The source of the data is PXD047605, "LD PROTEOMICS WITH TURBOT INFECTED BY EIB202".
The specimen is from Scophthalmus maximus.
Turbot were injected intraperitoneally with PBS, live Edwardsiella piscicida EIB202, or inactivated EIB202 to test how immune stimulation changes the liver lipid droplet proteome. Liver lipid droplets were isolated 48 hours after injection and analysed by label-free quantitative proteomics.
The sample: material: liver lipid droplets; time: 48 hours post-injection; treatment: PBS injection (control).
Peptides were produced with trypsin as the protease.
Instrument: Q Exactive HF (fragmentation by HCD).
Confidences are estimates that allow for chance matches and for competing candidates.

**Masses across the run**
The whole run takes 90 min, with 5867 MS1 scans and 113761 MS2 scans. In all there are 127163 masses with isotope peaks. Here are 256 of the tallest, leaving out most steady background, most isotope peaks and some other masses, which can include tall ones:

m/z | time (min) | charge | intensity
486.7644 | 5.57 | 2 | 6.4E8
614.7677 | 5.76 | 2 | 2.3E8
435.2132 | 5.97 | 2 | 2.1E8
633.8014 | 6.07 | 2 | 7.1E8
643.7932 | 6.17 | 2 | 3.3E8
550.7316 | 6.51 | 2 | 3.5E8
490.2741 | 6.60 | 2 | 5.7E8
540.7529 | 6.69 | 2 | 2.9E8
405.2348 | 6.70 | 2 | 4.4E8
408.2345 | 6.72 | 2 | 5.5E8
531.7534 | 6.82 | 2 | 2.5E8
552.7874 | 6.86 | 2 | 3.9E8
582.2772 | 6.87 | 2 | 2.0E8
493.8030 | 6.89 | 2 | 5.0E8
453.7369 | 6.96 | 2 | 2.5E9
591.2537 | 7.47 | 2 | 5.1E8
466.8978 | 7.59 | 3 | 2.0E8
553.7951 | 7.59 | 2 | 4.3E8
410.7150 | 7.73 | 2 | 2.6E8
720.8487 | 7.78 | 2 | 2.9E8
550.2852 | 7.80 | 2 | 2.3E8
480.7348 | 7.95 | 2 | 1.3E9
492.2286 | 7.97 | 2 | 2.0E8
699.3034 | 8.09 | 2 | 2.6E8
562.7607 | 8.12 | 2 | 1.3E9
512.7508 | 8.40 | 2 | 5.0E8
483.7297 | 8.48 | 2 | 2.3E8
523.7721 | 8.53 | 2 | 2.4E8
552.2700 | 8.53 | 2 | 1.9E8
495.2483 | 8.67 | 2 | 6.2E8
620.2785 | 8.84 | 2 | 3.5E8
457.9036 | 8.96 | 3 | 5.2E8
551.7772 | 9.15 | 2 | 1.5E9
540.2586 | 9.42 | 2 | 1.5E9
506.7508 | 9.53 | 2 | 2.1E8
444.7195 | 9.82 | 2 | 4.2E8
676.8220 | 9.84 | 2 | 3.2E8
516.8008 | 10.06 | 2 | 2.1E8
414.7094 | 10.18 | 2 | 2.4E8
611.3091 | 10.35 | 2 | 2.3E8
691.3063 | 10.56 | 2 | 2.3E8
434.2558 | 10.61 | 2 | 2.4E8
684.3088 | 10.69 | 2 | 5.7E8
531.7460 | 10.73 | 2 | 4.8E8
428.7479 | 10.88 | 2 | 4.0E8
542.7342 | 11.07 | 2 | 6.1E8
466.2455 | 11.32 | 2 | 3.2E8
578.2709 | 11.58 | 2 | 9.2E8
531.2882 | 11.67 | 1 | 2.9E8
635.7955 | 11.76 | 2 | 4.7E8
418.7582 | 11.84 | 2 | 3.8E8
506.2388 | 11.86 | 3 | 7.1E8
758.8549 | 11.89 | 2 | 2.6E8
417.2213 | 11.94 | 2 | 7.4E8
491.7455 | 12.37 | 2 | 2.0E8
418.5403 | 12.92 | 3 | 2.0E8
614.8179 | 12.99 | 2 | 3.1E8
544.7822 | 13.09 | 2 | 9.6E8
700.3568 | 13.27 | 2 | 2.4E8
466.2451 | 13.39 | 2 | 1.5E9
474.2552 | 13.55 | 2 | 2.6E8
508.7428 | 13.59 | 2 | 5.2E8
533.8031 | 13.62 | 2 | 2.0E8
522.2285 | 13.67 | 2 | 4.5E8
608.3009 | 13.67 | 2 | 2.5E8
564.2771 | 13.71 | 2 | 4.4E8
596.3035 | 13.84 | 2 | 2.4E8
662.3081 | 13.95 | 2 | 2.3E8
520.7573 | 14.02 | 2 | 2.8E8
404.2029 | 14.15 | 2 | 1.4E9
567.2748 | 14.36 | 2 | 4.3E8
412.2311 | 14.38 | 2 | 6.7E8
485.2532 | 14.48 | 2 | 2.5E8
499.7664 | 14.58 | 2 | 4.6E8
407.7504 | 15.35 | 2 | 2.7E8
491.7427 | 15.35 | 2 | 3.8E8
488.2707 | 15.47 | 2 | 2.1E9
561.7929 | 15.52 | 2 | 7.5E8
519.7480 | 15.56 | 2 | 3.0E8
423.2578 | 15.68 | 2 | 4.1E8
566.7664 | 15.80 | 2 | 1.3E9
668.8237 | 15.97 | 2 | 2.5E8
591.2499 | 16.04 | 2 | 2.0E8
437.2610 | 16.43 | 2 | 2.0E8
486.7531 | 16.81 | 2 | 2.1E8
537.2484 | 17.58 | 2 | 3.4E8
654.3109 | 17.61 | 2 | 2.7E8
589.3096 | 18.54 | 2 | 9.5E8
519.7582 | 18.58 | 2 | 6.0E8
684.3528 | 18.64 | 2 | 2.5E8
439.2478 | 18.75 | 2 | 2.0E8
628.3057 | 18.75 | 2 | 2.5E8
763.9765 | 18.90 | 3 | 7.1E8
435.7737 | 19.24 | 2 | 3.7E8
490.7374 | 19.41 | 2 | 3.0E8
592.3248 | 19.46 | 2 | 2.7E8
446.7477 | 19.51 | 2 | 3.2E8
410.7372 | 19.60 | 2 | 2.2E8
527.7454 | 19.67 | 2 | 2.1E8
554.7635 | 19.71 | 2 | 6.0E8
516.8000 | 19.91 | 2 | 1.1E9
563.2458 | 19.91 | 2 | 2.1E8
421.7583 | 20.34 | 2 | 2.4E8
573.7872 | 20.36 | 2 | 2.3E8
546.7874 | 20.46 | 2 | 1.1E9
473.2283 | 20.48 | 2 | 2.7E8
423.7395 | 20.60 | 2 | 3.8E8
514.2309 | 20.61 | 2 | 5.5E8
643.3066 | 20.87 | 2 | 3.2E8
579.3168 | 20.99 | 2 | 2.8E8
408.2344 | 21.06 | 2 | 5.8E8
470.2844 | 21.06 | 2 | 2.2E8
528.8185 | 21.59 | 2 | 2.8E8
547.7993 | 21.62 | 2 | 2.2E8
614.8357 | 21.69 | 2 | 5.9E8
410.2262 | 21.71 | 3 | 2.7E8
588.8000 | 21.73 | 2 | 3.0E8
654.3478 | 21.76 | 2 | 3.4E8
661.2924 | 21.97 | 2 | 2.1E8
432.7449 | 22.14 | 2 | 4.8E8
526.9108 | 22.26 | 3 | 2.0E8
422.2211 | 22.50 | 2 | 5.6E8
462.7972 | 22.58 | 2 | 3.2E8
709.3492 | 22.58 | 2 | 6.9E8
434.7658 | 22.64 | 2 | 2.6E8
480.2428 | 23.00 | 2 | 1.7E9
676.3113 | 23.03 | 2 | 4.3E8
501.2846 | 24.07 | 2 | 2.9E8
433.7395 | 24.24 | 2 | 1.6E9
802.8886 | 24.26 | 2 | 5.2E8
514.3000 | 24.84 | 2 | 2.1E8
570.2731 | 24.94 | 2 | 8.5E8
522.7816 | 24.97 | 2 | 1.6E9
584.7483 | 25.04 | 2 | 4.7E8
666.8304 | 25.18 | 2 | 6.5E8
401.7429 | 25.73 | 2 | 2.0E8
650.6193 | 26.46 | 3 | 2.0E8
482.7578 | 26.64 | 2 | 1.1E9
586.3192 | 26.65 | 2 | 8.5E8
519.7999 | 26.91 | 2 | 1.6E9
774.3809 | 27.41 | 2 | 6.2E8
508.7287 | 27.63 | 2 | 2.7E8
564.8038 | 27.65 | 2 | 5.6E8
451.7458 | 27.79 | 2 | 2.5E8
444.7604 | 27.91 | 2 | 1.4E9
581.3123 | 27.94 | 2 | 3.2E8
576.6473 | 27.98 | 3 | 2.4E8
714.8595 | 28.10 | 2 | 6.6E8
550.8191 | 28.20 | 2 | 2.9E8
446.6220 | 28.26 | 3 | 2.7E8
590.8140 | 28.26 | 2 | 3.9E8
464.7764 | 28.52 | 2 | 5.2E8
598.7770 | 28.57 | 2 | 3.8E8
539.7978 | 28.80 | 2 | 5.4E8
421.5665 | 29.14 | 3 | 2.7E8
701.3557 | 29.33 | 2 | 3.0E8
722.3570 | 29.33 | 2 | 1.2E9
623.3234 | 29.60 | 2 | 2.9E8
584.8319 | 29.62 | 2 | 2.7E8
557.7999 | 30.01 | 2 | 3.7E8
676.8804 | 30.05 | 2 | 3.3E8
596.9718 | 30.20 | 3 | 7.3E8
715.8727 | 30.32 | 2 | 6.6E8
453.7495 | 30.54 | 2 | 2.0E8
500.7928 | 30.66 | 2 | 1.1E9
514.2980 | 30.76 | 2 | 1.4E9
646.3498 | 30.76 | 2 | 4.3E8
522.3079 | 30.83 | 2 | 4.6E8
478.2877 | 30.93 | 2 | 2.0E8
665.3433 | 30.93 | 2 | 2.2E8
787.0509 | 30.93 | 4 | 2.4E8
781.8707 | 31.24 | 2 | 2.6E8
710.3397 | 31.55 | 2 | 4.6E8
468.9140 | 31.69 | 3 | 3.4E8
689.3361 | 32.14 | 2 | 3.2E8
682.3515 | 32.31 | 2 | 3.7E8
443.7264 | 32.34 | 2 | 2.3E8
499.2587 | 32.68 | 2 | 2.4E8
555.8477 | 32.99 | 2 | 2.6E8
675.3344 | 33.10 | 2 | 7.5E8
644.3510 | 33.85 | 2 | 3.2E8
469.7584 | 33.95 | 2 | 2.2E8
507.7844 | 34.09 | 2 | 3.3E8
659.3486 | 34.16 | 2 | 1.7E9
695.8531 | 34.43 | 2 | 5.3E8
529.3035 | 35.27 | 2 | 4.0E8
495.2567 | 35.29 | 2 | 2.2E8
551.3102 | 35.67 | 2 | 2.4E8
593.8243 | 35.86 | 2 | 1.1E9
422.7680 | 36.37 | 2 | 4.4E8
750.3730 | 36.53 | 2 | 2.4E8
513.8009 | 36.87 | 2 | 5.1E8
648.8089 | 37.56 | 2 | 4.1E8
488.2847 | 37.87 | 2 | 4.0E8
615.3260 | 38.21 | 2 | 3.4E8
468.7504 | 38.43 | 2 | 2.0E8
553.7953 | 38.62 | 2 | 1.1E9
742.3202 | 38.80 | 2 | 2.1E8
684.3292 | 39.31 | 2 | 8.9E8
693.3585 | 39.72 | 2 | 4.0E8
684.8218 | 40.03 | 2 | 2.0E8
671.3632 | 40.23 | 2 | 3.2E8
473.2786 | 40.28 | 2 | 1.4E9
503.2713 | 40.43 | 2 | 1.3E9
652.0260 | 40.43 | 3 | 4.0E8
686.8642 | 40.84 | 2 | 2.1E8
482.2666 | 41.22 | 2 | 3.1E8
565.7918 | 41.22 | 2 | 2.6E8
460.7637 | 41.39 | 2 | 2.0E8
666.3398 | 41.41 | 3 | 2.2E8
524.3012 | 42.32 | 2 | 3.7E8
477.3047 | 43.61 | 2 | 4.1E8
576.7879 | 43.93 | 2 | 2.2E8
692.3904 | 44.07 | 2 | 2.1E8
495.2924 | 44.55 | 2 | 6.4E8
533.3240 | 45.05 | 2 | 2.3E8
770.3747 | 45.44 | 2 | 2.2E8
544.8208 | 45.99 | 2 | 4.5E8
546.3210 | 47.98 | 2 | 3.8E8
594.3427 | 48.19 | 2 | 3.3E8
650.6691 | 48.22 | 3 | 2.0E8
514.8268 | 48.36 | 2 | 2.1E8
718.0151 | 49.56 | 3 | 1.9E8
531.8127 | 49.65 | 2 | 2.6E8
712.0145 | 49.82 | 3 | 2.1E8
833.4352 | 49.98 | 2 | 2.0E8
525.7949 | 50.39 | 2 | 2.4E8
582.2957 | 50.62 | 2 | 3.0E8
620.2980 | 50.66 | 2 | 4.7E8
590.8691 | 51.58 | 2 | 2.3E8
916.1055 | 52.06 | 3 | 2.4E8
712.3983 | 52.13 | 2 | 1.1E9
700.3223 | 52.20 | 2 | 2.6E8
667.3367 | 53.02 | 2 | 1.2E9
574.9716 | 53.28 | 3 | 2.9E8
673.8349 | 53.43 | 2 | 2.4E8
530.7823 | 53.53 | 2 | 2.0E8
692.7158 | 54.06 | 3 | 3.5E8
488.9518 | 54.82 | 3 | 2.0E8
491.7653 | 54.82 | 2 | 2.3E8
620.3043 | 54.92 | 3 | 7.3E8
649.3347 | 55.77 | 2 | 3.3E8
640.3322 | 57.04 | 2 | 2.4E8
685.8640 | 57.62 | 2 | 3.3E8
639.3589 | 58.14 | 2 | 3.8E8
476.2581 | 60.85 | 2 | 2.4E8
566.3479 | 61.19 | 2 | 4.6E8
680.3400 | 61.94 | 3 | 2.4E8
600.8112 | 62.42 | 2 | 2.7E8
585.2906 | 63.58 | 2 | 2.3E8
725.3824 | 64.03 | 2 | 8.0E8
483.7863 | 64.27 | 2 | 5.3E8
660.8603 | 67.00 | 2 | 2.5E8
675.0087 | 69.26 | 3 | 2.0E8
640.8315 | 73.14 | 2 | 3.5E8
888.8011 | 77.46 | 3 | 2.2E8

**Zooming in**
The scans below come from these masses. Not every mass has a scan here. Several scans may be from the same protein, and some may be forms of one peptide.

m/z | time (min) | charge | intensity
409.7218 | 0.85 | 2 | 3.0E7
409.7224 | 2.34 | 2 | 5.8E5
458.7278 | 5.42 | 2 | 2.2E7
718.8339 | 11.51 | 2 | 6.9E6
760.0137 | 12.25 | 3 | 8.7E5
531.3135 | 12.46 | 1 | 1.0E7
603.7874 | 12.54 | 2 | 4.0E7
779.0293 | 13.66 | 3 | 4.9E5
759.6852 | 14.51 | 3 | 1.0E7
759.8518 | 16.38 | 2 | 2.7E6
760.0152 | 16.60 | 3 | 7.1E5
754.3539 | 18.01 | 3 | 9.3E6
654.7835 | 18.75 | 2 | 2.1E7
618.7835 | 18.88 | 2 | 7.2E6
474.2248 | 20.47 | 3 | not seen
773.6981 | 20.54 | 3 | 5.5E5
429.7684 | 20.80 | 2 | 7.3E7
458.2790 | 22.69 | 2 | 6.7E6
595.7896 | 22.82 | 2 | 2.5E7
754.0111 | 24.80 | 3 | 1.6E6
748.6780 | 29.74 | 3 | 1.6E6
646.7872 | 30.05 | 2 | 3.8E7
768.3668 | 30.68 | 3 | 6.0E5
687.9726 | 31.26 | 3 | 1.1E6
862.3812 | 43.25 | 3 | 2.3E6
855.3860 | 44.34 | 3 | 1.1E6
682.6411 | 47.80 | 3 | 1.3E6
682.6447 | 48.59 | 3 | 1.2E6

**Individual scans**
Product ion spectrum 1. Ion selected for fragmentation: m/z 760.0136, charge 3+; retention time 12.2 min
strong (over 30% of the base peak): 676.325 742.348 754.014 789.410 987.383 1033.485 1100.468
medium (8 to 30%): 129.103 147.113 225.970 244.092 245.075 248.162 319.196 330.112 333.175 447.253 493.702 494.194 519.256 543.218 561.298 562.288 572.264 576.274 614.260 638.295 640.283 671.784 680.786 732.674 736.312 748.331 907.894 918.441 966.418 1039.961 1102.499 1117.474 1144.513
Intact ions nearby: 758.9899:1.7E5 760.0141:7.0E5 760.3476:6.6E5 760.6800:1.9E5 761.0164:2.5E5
Rank 1: QAM[Oxidation]QERDELQDEIN[Deamidated]NQATK [moderate] or QAM[Oxidation]QERDELQDEINN[Deamidated]QATK [very low]
The site of the modification is ambiguous.
Peak identities, taking the likeliest candidate:
mz,ion
147.11,y1
248.16,y2
319.20,y3
447.25,y4
561.30,y5
676.33,y6
789.41,y7
918.44,y8
1033.49,y9
1039.96,y17^2
1117.47,b9
680.79,b11^2
129.10,y1-18
1144.51,y10-17
572.26,y10-18^2
330.11,b3-17
987.38,b8-17
493.70,b8-18^2
494.19,b8-17^2
1100.47,b9-17
671.78,b11-18^2
736.31,b12-18^2
907.89,b15-17^2
754.01,parent-18^3
244.09,int(QD)
245.08,int(DE)

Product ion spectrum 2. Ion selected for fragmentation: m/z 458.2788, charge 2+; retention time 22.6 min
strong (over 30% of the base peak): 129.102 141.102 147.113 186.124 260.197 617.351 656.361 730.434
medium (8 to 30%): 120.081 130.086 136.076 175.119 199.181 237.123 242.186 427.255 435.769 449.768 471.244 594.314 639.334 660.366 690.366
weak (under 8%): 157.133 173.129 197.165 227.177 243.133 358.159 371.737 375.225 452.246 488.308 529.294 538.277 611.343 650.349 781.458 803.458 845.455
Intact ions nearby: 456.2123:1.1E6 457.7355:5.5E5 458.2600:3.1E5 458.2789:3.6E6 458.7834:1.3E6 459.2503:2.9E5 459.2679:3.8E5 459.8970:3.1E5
Rank 1: [Carbamidomethyl]-KLELDLK [moderate] or K[Carbamidomethyl]LELDLK [very low]
The site of the modification is ambiguous.
Peak identities, taking the likeliest candidate:
mz,ion
147.11,y1
260.20,y2
375.23,y3
488.31,y4
617.35,y5
730.43,y6
186.12,b1
656.36,b5
129.10,y1-18
130.09,y1-17
242.19,y2-18
639.33,b5-17
449.77,parent-17^2
243.13,int(LE)
358.16,int(ELD)
471.24,int(LELD)

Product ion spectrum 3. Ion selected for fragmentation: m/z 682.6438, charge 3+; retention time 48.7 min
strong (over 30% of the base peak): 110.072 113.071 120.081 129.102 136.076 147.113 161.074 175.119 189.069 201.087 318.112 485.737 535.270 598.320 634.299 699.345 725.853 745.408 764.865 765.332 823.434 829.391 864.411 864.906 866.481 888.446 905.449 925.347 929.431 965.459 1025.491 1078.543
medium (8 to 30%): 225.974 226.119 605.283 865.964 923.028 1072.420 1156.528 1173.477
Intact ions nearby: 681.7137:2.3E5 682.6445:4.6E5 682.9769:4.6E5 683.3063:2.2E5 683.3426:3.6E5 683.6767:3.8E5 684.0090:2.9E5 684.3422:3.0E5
Rank 1: GMEAEMIQMHEELAAAER [very high]
Peak identities:
mz,ion
175.12,y1
888.45,y8
1025.49,y9
1156.53,y10
699.35,y12^2
764.87,y13^2
829.39,y14^2
864.91,y15^2
929.43,y16^2
189.07,b2
318.11,b3
765.33,b13^2
634.30,y11-17^2
161.07,a2
110.07,Imm-H
Apparently also in the isolation window: KDGPSLPQM[Oxidation]ITDC[Carbamidomethyl]LTEVK (3+, m/z 683.34): y1 147.11, b6 598.32, b8 823.43, y7 864.41, y8 965.46, y9 1078.54

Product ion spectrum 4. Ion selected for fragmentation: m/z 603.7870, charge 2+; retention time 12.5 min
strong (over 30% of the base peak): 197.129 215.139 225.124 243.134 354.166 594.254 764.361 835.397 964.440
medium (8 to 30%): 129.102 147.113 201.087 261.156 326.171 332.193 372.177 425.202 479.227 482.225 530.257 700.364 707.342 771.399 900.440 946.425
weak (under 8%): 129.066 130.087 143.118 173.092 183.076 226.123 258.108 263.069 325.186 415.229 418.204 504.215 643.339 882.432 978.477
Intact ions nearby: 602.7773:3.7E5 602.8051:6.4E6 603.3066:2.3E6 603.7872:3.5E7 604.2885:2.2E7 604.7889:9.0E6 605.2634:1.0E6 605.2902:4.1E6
Rank 1: ELEAGIDM[Oxidation]ANK [very high]
Peak identities:
mz,ion
147.11,y1
261.16,y2
332.19,y3
479.23,y4
594.25,y5
707.34,y6
764.36,y7
835.40,y8
418.20,y8^2
964.44,y9
243.13,b2
372.18,b3
946.43,b9
129.10,y1-18
130.09,y1-17
415.23,y4-64
643.34,y6-64
700.36,y7-64
771.40,y8-64
900.44,y9-64
530.26,y10-18^2
225.12,b2-18
425.20,b4-18
482.23,b5-18
215.14,a2
129.07,int(AG)
173.09,int(EA-28)
183.08,int(EA-18)
201.09,int(EA)
258.11,int(EAG)
263.07,int(DM[Oxidation])

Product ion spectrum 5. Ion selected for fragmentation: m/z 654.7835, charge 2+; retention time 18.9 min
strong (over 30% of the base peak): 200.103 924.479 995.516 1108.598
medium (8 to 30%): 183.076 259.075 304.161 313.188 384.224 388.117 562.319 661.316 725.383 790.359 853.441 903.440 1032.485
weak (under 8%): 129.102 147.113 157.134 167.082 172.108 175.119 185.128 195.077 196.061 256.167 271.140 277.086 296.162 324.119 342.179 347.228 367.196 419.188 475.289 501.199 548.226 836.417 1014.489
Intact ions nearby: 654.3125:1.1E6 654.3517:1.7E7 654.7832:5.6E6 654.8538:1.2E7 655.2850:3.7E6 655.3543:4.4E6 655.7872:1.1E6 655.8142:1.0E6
Rank 1: EM[Oxidation]ELELEDER [very high]
Peak identities:
mz,ion
175.12,y1
304.16,y2
419.19,y3
548.23,y4
661.32,y5
790.36,y6
903.44,y7
1032.49,y8
277.09,b2
259.08,b2-18
388.12,b3-18
501.20,b4-18
Apparently also in the isolation window: AQIAAQYSGASLK (2+, m/z 654.35): y1 147.11, b2 200.10, b3 313.19, y3 347.23, b4 384.22, y5 475.29, y6 562.32, y7 725.38, y8 853.44, y9 924.48, y10 995.52, y11 1108.60

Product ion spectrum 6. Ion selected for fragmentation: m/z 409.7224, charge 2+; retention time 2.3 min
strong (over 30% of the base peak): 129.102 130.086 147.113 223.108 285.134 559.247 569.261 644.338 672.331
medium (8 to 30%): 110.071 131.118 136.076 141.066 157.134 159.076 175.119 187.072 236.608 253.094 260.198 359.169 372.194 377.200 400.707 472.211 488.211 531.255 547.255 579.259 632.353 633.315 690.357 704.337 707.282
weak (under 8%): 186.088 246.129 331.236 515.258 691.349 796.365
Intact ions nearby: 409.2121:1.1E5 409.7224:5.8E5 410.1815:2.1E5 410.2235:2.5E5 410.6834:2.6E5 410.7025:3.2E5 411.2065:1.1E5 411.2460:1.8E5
Rank 1: SRDEALK [high]
Peak identities:
mz,ion
147.11,y1
260.20,y2
331.24,y3
359.17,b3
488.21,b4
559.25,b5
672.33,b6
129.10,y1-18
130.09,y1-17
531.26,a5
644.34,a6

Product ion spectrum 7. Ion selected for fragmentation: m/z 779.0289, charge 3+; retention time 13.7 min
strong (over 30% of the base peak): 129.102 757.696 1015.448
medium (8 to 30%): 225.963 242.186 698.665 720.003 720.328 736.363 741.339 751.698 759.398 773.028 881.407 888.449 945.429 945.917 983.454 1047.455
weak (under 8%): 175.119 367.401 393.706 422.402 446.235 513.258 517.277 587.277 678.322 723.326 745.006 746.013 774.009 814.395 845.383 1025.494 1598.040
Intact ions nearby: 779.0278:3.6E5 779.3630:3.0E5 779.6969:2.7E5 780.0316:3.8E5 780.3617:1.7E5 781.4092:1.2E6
Rank 1: LKGM[Oxidation]EAEM[Dioxidation]IQMHEELAAAER [very low] or LKGM[Oxidation]EAEMIQM[Dioxidation]HEELAAAER [very low]
The site of the modification is ambiguous.
Peak identities, taking the likeliest candidate:
mz,ion
175.12,y1
517.28,y5
759.40,y7
888.45,y8
1025.49,y9
513.26,y9^2
845.38,y14^2
1047.46,y18^2
741.34,y19^3
242.19,b2
446.24,b4
945.43,b16^2
1015.45,y18-64^2
757.70,parent-64^3
773.03,parent-18^3

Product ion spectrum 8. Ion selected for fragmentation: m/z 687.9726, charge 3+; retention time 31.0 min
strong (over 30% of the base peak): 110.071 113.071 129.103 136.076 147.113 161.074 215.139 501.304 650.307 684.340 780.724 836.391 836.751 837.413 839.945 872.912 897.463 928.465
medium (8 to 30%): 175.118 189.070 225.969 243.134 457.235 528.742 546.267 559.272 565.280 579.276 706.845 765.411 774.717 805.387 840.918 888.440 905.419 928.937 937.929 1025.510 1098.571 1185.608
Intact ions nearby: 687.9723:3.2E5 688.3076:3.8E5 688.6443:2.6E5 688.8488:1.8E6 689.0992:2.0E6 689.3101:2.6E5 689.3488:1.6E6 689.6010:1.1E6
Rank 1: GMEAEMIQM[Oxidation]HEELAAAER [low] or GMEAEM[Oxidation]IQMHEELAAAER [low]
The site of the modification is ambiguous.
Peak identities, taking the likeliest candidate:
mz,ion
175.12,y1
888.44,y8
1025.51,y9
872.91,y15^2
189.07,b2
161.07,a2
110.07,Imm-H

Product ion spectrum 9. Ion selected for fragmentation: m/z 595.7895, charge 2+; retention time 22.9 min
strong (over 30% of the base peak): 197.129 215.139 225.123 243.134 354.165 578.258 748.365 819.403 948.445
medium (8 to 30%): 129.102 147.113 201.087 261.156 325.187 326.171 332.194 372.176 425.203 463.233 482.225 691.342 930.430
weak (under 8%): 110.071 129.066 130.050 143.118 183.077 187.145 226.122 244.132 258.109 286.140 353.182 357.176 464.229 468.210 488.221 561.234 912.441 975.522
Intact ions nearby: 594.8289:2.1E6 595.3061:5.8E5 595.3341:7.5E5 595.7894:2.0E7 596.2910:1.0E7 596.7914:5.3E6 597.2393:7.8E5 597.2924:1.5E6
Compared with scan 4, this peptide measures about 16.00 Da lighter. The peaks in common include scan 4's b2, b3, y1, y2 and y3. Shifted by that mass: that scan's b9 to 930.43, y4 to 463.23, y5 to 578.26, y6 to 691.34, y7 to 748.37.
Rank 1: ELEAGIDMANK [very high]
Peak identities:
mz,ion
147.11,y1
261.16,y2
332.19,y3
463.23,y4
578.26,y5
691.34,y6
748.37,y7
819.40,y8
948.45,y9
243.13,b2
372.18,b3
930.43,b9
129.10,y1-18
244.13,y2-17
561.23,y5-17
225.12,b2-18
354.17,b3-18
425.20,b4-18
482.23,b5-18
215.14,a2
129.07,int(AG)
183.08,int(EA-18)
201.09,int(EA)
258.11,int(EAG)
286.14,int(GID)
357.18,int(AGID)

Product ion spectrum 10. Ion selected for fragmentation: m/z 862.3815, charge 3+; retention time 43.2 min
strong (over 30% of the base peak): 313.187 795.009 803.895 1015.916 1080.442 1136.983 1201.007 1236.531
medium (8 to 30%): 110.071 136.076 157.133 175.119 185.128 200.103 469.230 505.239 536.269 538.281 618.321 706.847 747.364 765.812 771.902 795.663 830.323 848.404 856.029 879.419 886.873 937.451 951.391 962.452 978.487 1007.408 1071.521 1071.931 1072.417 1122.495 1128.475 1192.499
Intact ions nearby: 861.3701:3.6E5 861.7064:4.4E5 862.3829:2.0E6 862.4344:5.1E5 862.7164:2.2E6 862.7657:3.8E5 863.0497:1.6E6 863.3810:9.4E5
Rank 1: IAQLEEELEEEQC[Carbamidomethyl]NTELTNDR, carrying a sodium ion in place of a proton (+21.982 Da) at an undetermined site [high]
Peak identities:
mz,ion
175.12,y1
505.24,y4
618.32,y5
747.36,y6
848.40,y7
962.45,y8
1122.50,y9
765.81,y12^2
830.32,y13^2
886.87,y14^2
951.39,y15^2
1015.92,y16^2
1080.44,y17^2
1136.98,y18^2
1201.01,y19^2
1236.53,y20^2
185.13,b2
313.19,b3
1007.41,y16-17^2
1071.93,y17-17^2
1128.48,y18-17^2
1192.50,y19-17^2
538.28,b5-17
157.13,a2
200.10,int(AQ)

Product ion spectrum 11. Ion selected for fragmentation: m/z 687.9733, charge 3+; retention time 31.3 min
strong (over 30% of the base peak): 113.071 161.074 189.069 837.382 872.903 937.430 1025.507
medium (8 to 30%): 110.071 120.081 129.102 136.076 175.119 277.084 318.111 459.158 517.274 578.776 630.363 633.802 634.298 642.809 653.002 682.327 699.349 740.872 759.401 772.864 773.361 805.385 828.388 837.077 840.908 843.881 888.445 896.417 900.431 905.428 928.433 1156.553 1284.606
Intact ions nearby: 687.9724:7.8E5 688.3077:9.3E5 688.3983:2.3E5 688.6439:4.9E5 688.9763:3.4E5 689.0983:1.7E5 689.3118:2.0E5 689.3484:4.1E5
Relative to scan 3, the neutral mass is about 15.99 Da heavier. Shared peaks include scan 3's b2, b3, y1, y8, y9, y10 and y12^2. Moved by the same mass, divided by the ion's charge: scan 3's y13^2 to 772.86, y14^2 to 837.38, y15^2 to 872.90, y16^2 to 937.43.
Rank 1: GMEAEM[Oxidation]IQMHEELAAAER [very high]
Peak identities:
mz,ion
175.12,y1
517.27,y5
630.36,y6
759.40,y7
888.45,y8
1025.51,y9
1156.55,y10
578.78,y10^2
1284.61,y11
642.81,y11^2
699.35,y12^2
772.86,y13^2
837.38,y14^2
872.90,y15^2
937.43,y16^2
189.07,b2
318.11,b3
633.80,y11-18^2
634.30,y11-17^2
805.39,y14-64^2
828.39,y14-18^2
840.91,y15-64^2
905.43,y16-64^2
928.43,y16-18^2
161.07,a2
277.08,int(EM[Oxidation])
110.07,Imm-H
773.36,y13^2 13C

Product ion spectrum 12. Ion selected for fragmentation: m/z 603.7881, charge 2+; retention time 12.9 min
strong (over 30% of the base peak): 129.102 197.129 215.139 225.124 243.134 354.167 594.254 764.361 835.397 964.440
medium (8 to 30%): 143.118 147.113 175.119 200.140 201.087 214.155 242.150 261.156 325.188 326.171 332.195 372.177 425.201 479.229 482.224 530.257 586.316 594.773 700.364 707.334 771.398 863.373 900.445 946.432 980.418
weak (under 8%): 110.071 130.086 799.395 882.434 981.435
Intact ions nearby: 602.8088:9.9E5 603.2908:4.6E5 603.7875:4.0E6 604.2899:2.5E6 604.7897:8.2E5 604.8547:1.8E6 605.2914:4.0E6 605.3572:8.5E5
The same precursor as scan 4 and at about the same time. The peaks in common include scan 4's y2, y3, y4, y5, y6, y7, y8 and y9.
Rank 1: ELEAGIDM[Oxidation]ANK [very high]
Peak identities:
mz,ion
147.11,y1
261.16,y2
332.20,y3
479.23,y4
594.25,y5
707.33,y6
764.36,y7
835.40,y8
964.44,y9
243.13,b2
372.18,b3
129.10,y1-18
130.09,y1-17
700.36,y7-64
771.40,y8-64
900.45,y9-64
530.26,y10-18^2
225.12,b2-18
425.20,b4-18
482.22,b5-18
215.14,a2
201.09,int(EA)
242.15,int(AGI)

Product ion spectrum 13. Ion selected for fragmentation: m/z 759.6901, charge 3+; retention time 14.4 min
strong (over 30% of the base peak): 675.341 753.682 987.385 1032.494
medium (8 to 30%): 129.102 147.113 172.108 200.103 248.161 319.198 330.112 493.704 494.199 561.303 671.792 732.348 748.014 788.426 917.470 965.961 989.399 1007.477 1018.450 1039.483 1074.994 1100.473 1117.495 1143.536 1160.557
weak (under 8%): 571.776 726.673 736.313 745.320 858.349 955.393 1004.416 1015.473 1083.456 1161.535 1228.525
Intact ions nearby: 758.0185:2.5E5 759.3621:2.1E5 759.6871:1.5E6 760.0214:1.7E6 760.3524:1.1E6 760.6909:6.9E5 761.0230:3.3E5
Rank 1: QAM[Oxidation]QERDELQDEINNQATK [high]
Peak identities:
mz,ion
147.11,y1
248.16,y2
319.20,y3
561.30,y5
675.34,y6
788.43,y7
917.47,y8
1032.49,y9
1160.56,y10
965.96,y16^2
1039.48,y17^2
1074.99,y18^2
200.10,b2
1004.42,b8
1117.50,b9
745.32,b12^2
129.10,y1-18
1015.47,y9-17
1143.54,y10-17
571.78,y10-18^2
1007.48,y17-64^2
330.11,b3-17
858.35,b7-17
987.39,b8-17
493.70,b8-18^2
494.20,b8-17^2
1100.47,b9-17
1228.53,b10-17
671.79,b11-18^2
736.31,b12-18^2
172.11,a2
753.68,parent-18^3

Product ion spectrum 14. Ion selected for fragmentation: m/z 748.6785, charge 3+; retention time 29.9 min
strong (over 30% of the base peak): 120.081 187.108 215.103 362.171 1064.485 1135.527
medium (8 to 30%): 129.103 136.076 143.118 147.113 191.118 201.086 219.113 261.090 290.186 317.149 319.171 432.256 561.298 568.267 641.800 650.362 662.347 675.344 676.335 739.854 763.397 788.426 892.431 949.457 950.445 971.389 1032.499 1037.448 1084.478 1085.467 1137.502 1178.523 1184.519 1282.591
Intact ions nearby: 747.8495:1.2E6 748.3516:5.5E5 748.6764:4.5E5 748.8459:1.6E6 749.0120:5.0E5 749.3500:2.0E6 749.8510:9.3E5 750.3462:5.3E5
Against scan 13, the neutral mass is about 33.03 Da lighter. The peaks in common include scan 13's y1, y5, y6, y7 and y9. Shifted by that mass: scan 13's b8 to 971.39, b9 to 1084.48.
Rank 1: [Gln->pyro-Glu]-QAMQERDELQDEINNQATK [high]
Peak identities:
mz,ion
147.11,y1
561.30,y5
675.34,y6
788.43,y7
1032.50,y9
971.39,b8
1084.48,b9
129.10,y1-18

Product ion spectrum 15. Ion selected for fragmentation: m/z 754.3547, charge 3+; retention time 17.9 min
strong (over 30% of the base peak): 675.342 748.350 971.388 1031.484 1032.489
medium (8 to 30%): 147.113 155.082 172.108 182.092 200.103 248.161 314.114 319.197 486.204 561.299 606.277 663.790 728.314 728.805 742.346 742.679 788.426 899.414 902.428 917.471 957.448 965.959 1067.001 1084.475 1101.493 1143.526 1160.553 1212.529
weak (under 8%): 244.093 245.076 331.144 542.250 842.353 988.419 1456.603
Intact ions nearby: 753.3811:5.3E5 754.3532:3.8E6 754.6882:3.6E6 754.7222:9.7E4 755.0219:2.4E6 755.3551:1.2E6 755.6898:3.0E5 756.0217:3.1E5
Compared with scan 13, this peptide measures about 16.01 Da lighter. Shared peaks include scan 13's y3, y5, y6, y7, y8, y9, y10 and y16^2. Moved by the same mass, divided by the ion's charge: that scan's b8 to 988.42, b9 to 1101.49, y17^2 to 1031.48, y18^2 to 1067.00.
Rank 1: QAMQERDELQDEINNQATK [very high]
Peak identities:
mz,ion
147.11,y1
248.16,y2
319.20,y3
561.30,y5
675.34,y6
788.43,y7
917.47,y8
1032.49,y9
1160.55,y10
965.96,y16^2
1031.48,y17^2
1067.00,y18^2
200.10,b2
331.14,b3
988.42,b8
1101.49,b9
1143.53,y10-17
957.45,y16-17^2
182.09,b2-18
314.11,b3-17
842.35,b7-17
971.39,b8-17
1084.48,b9-17
542.25,b9-18^2
1212.53,b10-17
606.28,b10-18^2
663.79,b11-18^2
1456.60,b12-17
728.31,b12-18^2
728.81,b12-17^2
172.11,a2
748.35,parent-18^3
244.09,int(QD)
245.08,int(DE)

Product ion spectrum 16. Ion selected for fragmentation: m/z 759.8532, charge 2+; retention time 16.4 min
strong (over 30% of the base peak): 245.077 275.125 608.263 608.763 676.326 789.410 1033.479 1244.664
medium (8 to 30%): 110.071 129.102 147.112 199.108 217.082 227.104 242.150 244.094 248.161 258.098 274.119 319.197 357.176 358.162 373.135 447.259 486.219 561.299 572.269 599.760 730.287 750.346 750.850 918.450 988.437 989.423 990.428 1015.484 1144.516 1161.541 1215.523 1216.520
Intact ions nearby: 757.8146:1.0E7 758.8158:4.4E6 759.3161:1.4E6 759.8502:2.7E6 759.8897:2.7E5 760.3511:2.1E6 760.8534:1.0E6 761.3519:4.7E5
Against scan 15, the neutral mass is about 742.35 Da lighter. Shared peaks include scan 15's y1, y2, y3 and y5.
Rank 1: DELQDEIN[Deamidated]NQATK [high]
Peak identities:
mz,ion
147.11,y1
248.16,y2
319.20,y3
447.26,y4
561.30,y5
676.33,y6
789.41,y7
918.45,y8
1033.48,y9
1161.54,y10
245.08,b2
358.16,b3
486.22,b4
730.29,b6
129.10,y1-18
1144.52,y10-17
572.27,y10-18^2
217.08,a2
750.85,parent-18^2
242.15,int(LQ)
244.09,int(QD)
357.18,int(LQD)
373.14,int(QDE)

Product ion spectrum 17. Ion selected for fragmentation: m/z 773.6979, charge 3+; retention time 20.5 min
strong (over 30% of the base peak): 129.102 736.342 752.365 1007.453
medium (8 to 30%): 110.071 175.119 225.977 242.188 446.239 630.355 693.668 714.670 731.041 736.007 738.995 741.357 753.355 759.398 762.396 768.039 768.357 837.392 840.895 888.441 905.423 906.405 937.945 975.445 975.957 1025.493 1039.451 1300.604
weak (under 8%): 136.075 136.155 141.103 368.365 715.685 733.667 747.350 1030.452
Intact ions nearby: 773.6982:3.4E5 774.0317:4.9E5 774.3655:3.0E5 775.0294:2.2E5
Relative to scan 11, this peptide measures about 257.17 Da heavier. Recurring here: scan 11's y1, y6, y7, y8, y9 and y14^2. Shifted by that mass: that scan's b2 to 446.24 (b4 here).
Rank 1: LKGM[Oxidation]EAEMIQM[Oxidation]HEELAAAER [low] or LKGMEAEM[Oxidation]IQM[Oxidation]HEELAAAER [low]
The site of the modification is ambiguous.
Peak identities, taking the likeliest candidate:
mz,ion
175.12,y1
630.36,y6
759.40,y7
888.44,y8
1025.49,y9
1300.60,y11
837.39,y14^2
1039.45,y18^2
736.01,y19^3
242.19,b2
446.24,b4
906.41,b8
1007.45,y18-64^2
1030.45,y18-18^2
141.10,b3-18^2
752.37,parent-64^3
110.07,Imm-H
736.34,y19^3 13C

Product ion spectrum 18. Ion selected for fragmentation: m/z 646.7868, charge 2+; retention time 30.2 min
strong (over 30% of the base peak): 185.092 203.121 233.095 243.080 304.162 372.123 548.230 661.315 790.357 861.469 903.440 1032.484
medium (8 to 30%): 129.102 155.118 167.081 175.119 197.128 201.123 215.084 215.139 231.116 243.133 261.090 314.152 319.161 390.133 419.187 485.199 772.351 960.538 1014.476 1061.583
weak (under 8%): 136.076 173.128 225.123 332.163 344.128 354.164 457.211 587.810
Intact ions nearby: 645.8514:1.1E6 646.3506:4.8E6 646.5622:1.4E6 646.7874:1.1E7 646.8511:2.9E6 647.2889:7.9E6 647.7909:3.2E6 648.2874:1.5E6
Compared with scan 5, this peptide measures about 15.99 Da lighter. Recurring here: scan 5's y1, y2, y3, y4, y5, y6, y7 and y8. Shifted by that mass: that scan's b2 to 261.09.
Rank 1: EMELELEDER [very high]
Peak identities:
mz,ion
175.12,y1
304.16,y2
419.19,y3
548.23,y4
661.32,y5
790.36,y6
903.44,y7
1032.48,y8
261.09,b2
390.13,b3
772.35,y6-18
1014.48,y8-18
243.08,b2-18
372.12,b3-18
233.10,a2
215.14,int(EL-28)
225.12,int(EL-18)
243.13,int(EL)
Apparently also in the isolation window: VMTVTQTLVDGK (2+, m/z 646.35): b2 231.12, y3 319.16, b3 332.16, y8 861.47, y9 960.54, y10 1061.58

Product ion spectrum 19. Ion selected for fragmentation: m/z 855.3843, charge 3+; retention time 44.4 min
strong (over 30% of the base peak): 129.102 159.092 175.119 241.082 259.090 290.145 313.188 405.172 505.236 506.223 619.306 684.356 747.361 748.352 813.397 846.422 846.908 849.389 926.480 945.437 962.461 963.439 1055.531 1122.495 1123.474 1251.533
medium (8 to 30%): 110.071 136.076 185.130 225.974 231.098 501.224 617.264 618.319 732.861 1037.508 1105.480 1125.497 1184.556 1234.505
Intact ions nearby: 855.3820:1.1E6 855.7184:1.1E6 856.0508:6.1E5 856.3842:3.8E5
Against scan 10, the neutral mass is about 20.99 Da lighter. The peaks in common include that scan's b2, b3 and y1.
Rank 1: IAQLEEELEEEQC[Carbamidomethyl]NTELTN[Deamidated]DR [very high]
Peak identities:
mz,ion
175.12,y1
290.15,y2
405.17,y3
506.22,y4
619.31,y5
748.35,y6
849.39,y7
963.44,y8
1123.47,y9
1251.53,y10
185.13,b2
313.19,b3
684.36,b6
813.40,b7
926.48,b8
1055.53,b9
1184.56,b10
945.44,y8-18
1234.51,y10-17
617.26,y10-18^2
1037.51,b9-18
231.10,int(TE)
241.08,int(EE-18)
259.09,int(EE)

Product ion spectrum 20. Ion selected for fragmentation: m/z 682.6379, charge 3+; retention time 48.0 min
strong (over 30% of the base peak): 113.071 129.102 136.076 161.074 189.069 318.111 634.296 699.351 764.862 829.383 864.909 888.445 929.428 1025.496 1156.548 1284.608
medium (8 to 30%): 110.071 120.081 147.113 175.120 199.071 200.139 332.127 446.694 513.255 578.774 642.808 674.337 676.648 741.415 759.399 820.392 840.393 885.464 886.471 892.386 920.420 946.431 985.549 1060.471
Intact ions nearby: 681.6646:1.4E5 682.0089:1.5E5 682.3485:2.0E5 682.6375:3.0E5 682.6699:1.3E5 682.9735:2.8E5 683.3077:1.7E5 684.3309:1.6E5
The same precursor as scan 3. Recurring here: that scan's y8, y9, y10, y12^2, y13^2, y14^2, y15^2 and y16^2.
Rank 1: GMEAEMIQMHEELAAAER [high]
Peak identities:
mz,ion
175.12,y1
759.40,y7
888.45,y8
1025.50,y9
513.26,y9^2
1156.55,y10
578.77,y10^2
1284.61,y11
642.81,y11^2
699.35,y12^2
764.86,y13^2
829.38,y14^2
864.91,y15^2
929.43,y16^2
189.07,b2
318.11,b3
634.30,y11-17^2
820.39,y14-18^2
920.42,y16-18^2
161.07,a2
676.65,parent-18^3
332.13,int(MEA)
110.07,Imm-H

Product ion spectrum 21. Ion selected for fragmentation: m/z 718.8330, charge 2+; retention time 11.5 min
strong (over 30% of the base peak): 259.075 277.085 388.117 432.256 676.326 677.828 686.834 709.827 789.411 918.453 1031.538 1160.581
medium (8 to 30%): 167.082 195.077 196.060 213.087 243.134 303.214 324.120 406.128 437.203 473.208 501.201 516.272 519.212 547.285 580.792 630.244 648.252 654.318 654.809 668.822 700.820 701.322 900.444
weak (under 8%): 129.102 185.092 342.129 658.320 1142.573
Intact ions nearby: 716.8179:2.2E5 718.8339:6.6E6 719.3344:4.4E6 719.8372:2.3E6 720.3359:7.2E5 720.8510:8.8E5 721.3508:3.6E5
Against scan 5, the neutral mass is about 128.10 Da heavier. The peaks in common include scan 5's b2. Moved by the same mass: scan 5's y1 to 303.21 (y2 here), y2 to 432.26 (y3 here), y3 to 547.29 (y4 here), y4 to 676.33 (y5 here), y5 to 789.41 (y6 here).
Rank 1: EM[Oxidation]ELELEDERK [very high]
Peak identities:
mz,ion
303.21,y2
432.26,y3
547.29,y4
676.33,y5
789.41,y6
918.45,y7
1031.54,y8
516.27,y8^2
1160.58,y9
580.79,y9^2
654.32,y10^2
277.09,b2
406.13,b3
519.21,b4
648.25,b5
129.10,y1-18
658.32,y5-18
900.44,y7-18
1142.57,y9-18
213.09,b2-64
259.08,b2-18
342.13,b3-64
388.12,b3-18
501.20,b4-18
630.24,b5-18
686.83,parent-64^2
709.83,parent-18^2
243.13,int(EL)

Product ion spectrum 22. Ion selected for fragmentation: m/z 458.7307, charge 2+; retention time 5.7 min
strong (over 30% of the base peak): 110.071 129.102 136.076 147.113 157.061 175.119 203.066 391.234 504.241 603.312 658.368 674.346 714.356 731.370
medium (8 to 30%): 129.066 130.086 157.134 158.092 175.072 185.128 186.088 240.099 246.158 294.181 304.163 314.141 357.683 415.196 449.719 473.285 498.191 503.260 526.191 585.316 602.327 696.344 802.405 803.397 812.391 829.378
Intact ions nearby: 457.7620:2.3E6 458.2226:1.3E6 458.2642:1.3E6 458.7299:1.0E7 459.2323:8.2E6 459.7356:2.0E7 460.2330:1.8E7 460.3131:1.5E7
Rank 1: NAQVAEER [high]
Peak identities:
mz,ion
175.12,y1
304.16,y2
504.24,y4
603.31,y5
731.37,y6
802.41,y7
186.09,b2
415.20,y3-18
158.09,a2
449.72,parent-18^2
Apparently also in the isolation window: SDEGHPFK (2+, m/z 458.71): y1 147.11, b2 203.07, y2 294.18, y3 391.23, b5 526.19, y5 585.32, y6 714.36

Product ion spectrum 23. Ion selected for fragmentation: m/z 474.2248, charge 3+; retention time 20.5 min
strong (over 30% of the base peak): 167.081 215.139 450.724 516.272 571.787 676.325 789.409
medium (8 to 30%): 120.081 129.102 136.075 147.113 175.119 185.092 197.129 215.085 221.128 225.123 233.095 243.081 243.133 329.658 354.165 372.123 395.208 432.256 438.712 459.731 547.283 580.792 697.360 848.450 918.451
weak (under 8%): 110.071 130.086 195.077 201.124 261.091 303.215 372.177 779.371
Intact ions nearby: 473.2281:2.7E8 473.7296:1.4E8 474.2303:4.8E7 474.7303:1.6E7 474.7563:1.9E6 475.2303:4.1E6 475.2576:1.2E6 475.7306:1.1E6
Against scan 21, the neutral mass is about 16.00 Da lighter. Recurring here: that scan's y2, y3, y4, y5, y6, y7, y8^2 and y9^2. Shifted by that mass: scan 21's b2 to 261.09.
Rank 1: EMELELEDERK [very high]
Peak identities:
mz,ion
147.11,y1
303.22,y2
432.26,y3
547.28,y4
676.33,y5
789.41,y6
395.21,y6^2
918.45,y7
459.73,y7^2
516.27,y8^2
580.79,y9^2
261.09,b2
129.10,y1-18
130.09,y1-17
329.66,y5-18^2
450.72,y7-18^2
571.79,y9-18^2
243.08,b2-18
372.12,b3-18
233.10,a2
215.14,int(EL-28)
225.12,int(EL-18)
243.13,int(EL)
354.17,int(ELE-18)
372.18,int(ELE)

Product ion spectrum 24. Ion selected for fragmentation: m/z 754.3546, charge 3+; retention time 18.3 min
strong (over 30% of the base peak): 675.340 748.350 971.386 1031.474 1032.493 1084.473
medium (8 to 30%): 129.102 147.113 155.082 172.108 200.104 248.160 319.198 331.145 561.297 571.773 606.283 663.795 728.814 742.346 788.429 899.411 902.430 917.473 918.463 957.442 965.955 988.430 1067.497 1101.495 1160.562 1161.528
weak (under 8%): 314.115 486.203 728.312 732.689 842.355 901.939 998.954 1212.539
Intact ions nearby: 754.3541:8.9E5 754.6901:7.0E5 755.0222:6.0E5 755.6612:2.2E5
The same precursor as scan 15 and at about the same time. Recurring here: that scan's y5, y6, y7, y8, y9, y10, y16^2 and y17^2.
Rank 1: QAMQERDELQDEINNQATK [very high]
Peak identities:
mz,ion
147.11,y1
248.16,y2
319.20,y3
561.30,y5
675.34,y6
788.43,y7
917.47,y8
1032.49,y9
1160.56,y10
901.94,y15^2
965.96,y16^2
1031.47,y17^2
200.10,b2
331.15,b3
988.43,b8
1101.50,b9
129.10,y1-18
571.77,y10-18^2
957.44,y16-17^2
314.12,b3-17
842.36,b7-17
971.39,b8-17
486.20,b8-17^2
1084.47,b9-17
1212.54,b10-17
606.28,b10-18^2
663.80,b11-18^2
728.31,b12-18^2
728.81,b12-17^2
998.95,b17-17^2
172.11,a2
748.35,parent-18^3

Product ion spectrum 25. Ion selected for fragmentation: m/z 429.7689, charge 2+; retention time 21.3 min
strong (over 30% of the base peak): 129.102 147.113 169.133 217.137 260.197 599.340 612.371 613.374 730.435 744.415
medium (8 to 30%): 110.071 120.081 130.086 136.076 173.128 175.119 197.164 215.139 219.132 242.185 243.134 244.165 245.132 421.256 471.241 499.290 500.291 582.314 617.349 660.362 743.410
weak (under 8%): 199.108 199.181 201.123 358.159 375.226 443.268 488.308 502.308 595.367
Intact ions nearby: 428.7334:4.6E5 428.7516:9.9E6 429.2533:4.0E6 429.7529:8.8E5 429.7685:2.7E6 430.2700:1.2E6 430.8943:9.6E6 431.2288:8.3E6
Rank 1: KLELDLK [high] or KLELDIK [very low]
The sequence fits with Ile and with Leu.
Peak identities, taking the likeliest candidate:
mz,ion
147.11,y1
260.20,y2
375.23,y3
488.31,y4
617.35,y5
730.44,y6
242.19,b2
599.34,b5
129.10,y1-18
130.09,y1-17
582.31,b5-17
421.26,parent-17^2
358.16,int(ELD)
471.24,int(LELD)

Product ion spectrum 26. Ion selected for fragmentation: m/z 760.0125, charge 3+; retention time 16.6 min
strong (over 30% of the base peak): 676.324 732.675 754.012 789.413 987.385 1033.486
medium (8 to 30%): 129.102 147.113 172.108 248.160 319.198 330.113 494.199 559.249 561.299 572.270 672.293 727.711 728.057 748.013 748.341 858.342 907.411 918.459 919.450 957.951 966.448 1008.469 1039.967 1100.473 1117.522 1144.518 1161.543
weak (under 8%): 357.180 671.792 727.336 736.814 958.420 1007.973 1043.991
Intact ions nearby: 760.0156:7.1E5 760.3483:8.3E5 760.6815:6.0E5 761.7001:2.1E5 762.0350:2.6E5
Relative to scan 13, this peptide measures about 0.97 Da heavier. Recurring here: that scan's y1, y2, y3 and y5. Shifted by that mass, divided by the ion's charge: scan 13's y6 to 676.32, y10 to 1161.54, y16^2 to 966.45, y17^2 to 1039.97.
Rank 1: QAM[Oxidation]QERDELQDEIN[Deamidated]NQATK [high]
Peak identities:
mz,ion
147.11,y1
248.16,y2
319.20,y3
561.30,y5
676.32,y6
789.41,y7
918.46,y8
1033.49,y9
1161.54,y10
966.45,y16^2
1039.97,y17^2
559.25,b9^2
129.10,y1-18
1144.52,y10-17
572.27,y10-18^2
957.95,y16-17^2
1007.97,y17-64^2
330.11,b3-17
858.34,b7-17
987.39,b8-17
494.20,b8-17^2
1100.47,b9-17
671.79,b11-18^2
172.11,a2
754.01,parent-18^3
357.18,int(LQD)
1008.47,y17-64^2 13C

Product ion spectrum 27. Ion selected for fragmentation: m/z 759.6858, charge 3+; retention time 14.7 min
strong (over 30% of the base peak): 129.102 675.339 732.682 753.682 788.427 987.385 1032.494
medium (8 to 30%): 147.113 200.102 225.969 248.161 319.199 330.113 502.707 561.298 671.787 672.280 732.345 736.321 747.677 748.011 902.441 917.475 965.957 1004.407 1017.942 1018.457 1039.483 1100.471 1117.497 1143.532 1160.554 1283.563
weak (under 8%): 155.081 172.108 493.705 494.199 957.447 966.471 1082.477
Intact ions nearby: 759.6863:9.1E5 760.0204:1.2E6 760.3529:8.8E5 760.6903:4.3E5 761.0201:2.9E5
Same precursor as scan 13 and at about the same time. The peaks in common include scan 13's y5, y6, y7, y8, y9, y10, y16^2 and y17^2.
Rank 1: QAM[Oxidation]QERDELQDEINNQATK [very high]
Peak identities:
mz,ion
147.11,y1
248.16,y2
319.20,y3
561.30,y5
675.34,y6
788.43,y7
917.48,y8
1032.49,y9
1160.55,y10
965.96,y16^2
1039.48,y17^2
200.10,b2
1004.41,b8
502.71,b8^2
1117.50,b9
129.10,y1-18
1143.53,y10-17
957.45,y16-17^2
330.11,b3-17
987.39,b8-17
493.71,b8-18^2
494.20,b8-17^2
1100.47,b9-17
671.79,b11-18^2
672.28,b11-17^2
736.32,b12-18^2
172.11,a2
753.68,parent-18^3

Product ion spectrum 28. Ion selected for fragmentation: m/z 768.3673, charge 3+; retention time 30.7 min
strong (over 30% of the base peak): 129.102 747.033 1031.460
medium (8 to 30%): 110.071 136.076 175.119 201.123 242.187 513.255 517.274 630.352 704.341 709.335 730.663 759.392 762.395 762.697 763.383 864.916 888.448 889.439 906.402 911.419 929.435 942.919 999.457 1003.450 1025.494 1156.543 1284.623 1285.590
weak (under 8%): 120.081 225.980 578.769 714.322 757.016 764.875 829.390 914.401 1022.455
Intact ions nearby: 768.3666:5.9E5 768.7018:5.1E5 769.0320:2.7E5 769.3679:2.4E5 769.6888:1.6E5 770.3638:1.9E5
Relative to scan 11, this peptide measures about 241.18 Da heavier. The peaks in common include that scan's y5, y6, y7, y8, y9, y10, y10^2 and y11.
Rank 1: LKGM[Oxidation]EAEMIQMHEELAAAER [very high]
Peak identities:
mz,ion
175.12,y1
517.27,y5
630.35,y6
759.39,y7
888.45,y8
1025.49,y9
513.26,y9^2
1156.54,y10
578.77,y10^2
1284.62,y11
764.88,y13^2
829.39,y14^2
864.92,y15^2
1031.46,y18^2
242.19,b2
906.40,b8
929.44,b16^2
999.46,y18-64^2
1022.46,y18-18^2
747.03,parent-64^3
762.70,parent-17^3
110.07,Imm-H

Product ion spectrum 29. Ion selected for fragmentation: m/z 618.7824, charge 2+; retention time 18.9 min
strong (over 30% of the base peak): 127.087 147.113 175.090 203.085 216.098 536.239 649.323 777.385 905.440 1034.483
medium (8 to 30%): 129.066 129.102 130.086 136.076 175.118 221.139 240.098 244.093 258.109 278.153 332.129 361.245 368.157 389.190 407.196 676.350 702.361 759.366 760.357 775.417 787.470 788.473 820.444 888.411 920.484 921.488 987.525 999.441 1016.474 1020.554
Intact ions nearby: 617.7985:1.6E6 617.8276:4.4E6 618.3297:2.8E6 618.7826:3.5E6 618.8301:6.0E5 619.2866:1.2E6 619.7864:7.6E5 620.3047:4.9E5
Rank 1: AMEQQLEEMK [very high]
Peak identities:
mz,ion
147.11,y1
278.15,y2
407.20,y3
536.24,y4
649.32,y5
777.39,y6
905.44,y7
1034.48,y8
203.09,b2
332.13,b3
129.10,y1-18
130.09,y1-17
759.37,y6-18
760.36,y6-17
888.41,y7-17
1016.47,y8-18
175.09,a2
240.10,int(EQ-18)
258.11,int(EQ)

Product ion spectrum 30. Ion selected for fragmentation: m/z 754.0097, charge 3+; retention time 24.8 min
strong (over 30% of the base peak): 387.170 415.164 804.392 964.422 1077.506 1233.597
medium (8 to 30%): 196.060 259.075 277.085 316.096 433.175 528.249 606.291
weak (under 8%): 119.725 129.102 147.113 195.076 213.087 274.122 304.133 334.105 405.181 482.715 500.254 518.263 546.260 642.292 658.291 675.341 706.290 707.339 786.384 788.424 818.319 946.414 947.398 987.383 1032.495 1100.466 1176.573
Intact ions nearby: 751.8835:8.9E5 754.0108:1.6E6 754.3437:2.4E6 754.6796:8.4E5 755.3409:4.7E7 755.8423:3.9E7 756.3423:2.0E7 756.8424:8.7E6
Compared with scan 14, the neutral mass is about 15.99 Da heavier. Recurring here: scan 14's y1, y6, y7 and y9. Moved by the same mass: that scan's b8 to 987.38, b9 to 1100.47.
Rank 1: [Gln->pyro-Glu]-QAM[Oxidation]QERDELQDEINNQATK [high]
Peak identities:
mz,ion
147.11,y1
675.34,y6
788.42,y7
1032.50,y9
987.38,b8
1100.47,b9
129.10,y1-18

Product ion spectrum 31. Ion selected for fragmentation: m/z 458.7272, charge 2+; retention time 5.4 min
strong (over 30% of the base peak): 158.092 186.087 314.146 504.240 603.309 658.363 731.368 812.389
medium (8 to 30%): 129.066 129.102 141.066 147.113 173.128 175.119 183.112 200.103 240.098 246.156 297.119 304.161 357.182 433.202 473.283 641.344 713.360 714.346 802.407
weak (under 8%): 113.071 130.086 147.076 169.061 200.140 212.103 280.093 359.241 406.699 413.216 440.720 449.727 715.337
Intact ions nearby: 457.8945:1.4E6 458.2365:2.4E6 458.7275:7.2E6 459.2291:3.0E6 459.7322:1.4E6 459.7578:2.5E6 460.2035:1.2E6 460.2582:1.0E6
Same precursor as scan 22 and at about the same time. The peaks in common include scan 22's b2, y1, y2, y4, y5, y6 and y7.
Rank 1: NAQVAEER [very high]
Peak identities:
mz,ion
175.12,y1
304.16,y2
433.20,y3
504.24,y4
603.31,y5
731.37,y6
802.41,y7
186.09,b2
314.15,b3
413.22,b4
713.36,y6-18
714.35,y6-17
357.18,y6-18^2
169.06,b2-17
297.12,b3-17
158.09,a2
449.73,parent-18^2
200.10,int(AQ)

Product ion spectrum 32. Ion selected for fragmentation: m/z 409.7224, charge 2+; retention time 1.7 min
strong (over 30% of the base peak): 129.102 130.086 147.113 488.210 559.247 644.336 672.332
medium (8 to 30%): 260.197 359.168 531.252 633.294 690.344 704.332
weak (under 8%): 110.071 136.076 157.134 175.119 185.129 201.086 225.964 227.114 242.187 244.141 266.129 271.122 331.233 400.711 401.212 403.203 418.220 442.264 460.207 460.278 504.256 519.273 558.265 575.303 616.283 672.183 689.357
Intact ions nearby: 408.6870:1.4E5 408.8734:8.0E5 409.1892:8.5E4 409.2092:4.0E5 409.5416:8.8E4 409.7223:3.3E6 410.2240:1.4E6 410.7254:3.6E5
The same precursor as scan 6. Recurring here: that scan's b3, b4, b5, b6, y1, y2 and y3.
Rank 1: SRDEALK [very high]
Peak identities:
mz,ion
147.11,y1
260.20,y2
331.23,y3
460.28,y4
575.30,y5
244.14,b2
359.17,b3
488.21,b4
559.25,b5
672.33,b6
129.10,y1-18
130.09,y1-17
242.19,y2-18
442.26,y4-18
227.11,b2-17
271.12,b5-18^2
531.25,a5
644.34,a6
401.21,parent-17^2
157.13,int(AL-28)
185.13,int(AL)
201.09,int(EA)

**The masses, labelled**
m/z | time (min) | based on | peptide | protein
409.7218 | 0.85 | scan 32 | SRDEALK | Myosin-9 (A0A8D2ZMV8)
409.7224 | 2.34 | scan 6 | SRDEALK | Myosin-9 (A0A8D2ZMV8)
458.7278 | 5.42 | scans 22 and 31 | NAQVAEER | Myosin-9 (A0A8D2ZMV8)
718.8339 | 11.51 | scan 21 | EM[Oxidation]ELELEDERK | Myosin-9 (A0A8D2ZMV8)
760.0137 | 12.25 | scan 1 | QAM[Oxidation]QERDELQDEIN[Deamidated]NQATK (site uncertain) | Myosin-9 (A0A8D2ZMV8)
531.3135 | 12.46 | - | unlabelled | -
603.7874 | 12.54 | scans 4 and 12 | ELEAGIDM[Oxidation]ANK | Myosin-9 (A0A8D2ZMV8)
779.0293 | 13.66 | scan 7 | LKGM[Oxidation]EAEM[Dioxidation]IQMHEELAAAER (only a guess) | Myosin-9 (A0A8D2ZMV8), if the peptide is right
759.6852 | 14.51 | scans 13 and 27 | QAM[Oxidation]QERDELQDEINNQATK | Myosin-9 (A0A8D2ZMV8)
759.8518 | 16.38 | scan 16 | DELQDEIN[Deamidated]NQATK | Myosin-9 (A0A8D2ZMV8)
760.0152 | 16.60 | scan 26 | QAM[Oxidation]QERDELQDEIN[Deamidated]NQATK | Myosin-9 (A0A8D2ZMV8)
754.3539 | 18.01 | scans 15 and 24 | QAMQERDELQDEINNQATK | Myosin-9 (A0A8D2ZMV8)
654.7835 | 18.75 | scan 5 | EM[Oxidation]ELELEDER | Myosin-9 (A0A8D2ZMV8)
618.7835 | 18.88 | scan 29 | AMEQQLEEMK | Myosin-9 (A0A8D2ZMV8)
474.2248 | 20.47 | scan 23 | EMELELEDERK | Myosin-9 (A0A8D2ZMV8)
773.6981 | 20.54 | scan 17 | LKGM[Oxidation]EAEMIQM[Oxidation]HEELAAAER (site uncertain) | Myosin-9 (A0A8D2ZMV8)
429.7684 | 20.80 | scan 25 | KLELDLK | Myosin-9 (A0A8D2ZMV8)
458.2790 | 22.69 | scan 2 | [Carbamidomethyl]-KLELDLK (site uncertain) | Myosin-9 (A0A8D2ZMV8)
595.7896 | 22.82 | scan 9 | ELEAGIDMANK | Myosin-9 (A0A8D2ZMV8)
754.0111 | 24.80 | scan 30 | [Gln->pyro-Glu]-QAM[Oxidation]QERDELQDEINNQATK | Myosin-9 (A0A8D2ZMV8)
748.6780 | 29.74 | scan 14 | [Gln->pyro-Glu]-QAMQERDELQDEINNQATK | Myosin-9 (A0A8D2ZMV8)
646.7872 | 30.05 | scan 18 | EMELELEDER | Myosin-9 (A0A8D2ZMV8)
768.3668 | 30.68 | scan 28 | LKGM[Oxidation]EAEMIQMHEELAAAER | Myosin-9 (A0A8D2ZMV8)
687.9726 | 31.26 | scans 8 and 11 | GMEAEM[Oxidation]IQMHEELAAAER | Myosin-9 (A0A8D2ZMV8)
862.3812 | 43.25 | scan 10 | IAQLEEELEEEQC[Carbamidomethyl]NTELTNDR plus a sodium ion in place of a proton (+21.982 Da), site not determined | Myosin-9 (A0A8D2ZMV8)
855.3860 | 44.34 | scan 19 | IAQLEEELEEEQC[Carbamidomethyl]NTELTN[Deamidated]DR | Myosin-9 (A0A8D2ZMV8)
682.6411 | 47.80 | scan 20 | GMEAEMIQMHEELAAAER | Myosin-9 (A0A8D2ZMV8)
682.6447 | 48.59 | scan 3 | GMEAEMIQMHEELAAAER | Myosin-9 (A0A8D2ZMV8)

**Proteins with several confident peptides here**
- Scans 1, 2, 3, 4, 5, 6, 8, 9, 10, 11, 12, 13, 14, 15, 16, 17, 18, 19, 20, 21, 22, 23, 24, 25, 26, 27, 28, 29, 30, 31 and 32: 12 peptides of Myosin-9 (LOC118288546, A0A8D2ZMV8). These scans cover residues 1532-1541, 1596-1606, 1617-1641, 1678-1697, 1701-1727 and 1734-1754 of its 1959 residues. Scan 7 may belong here too.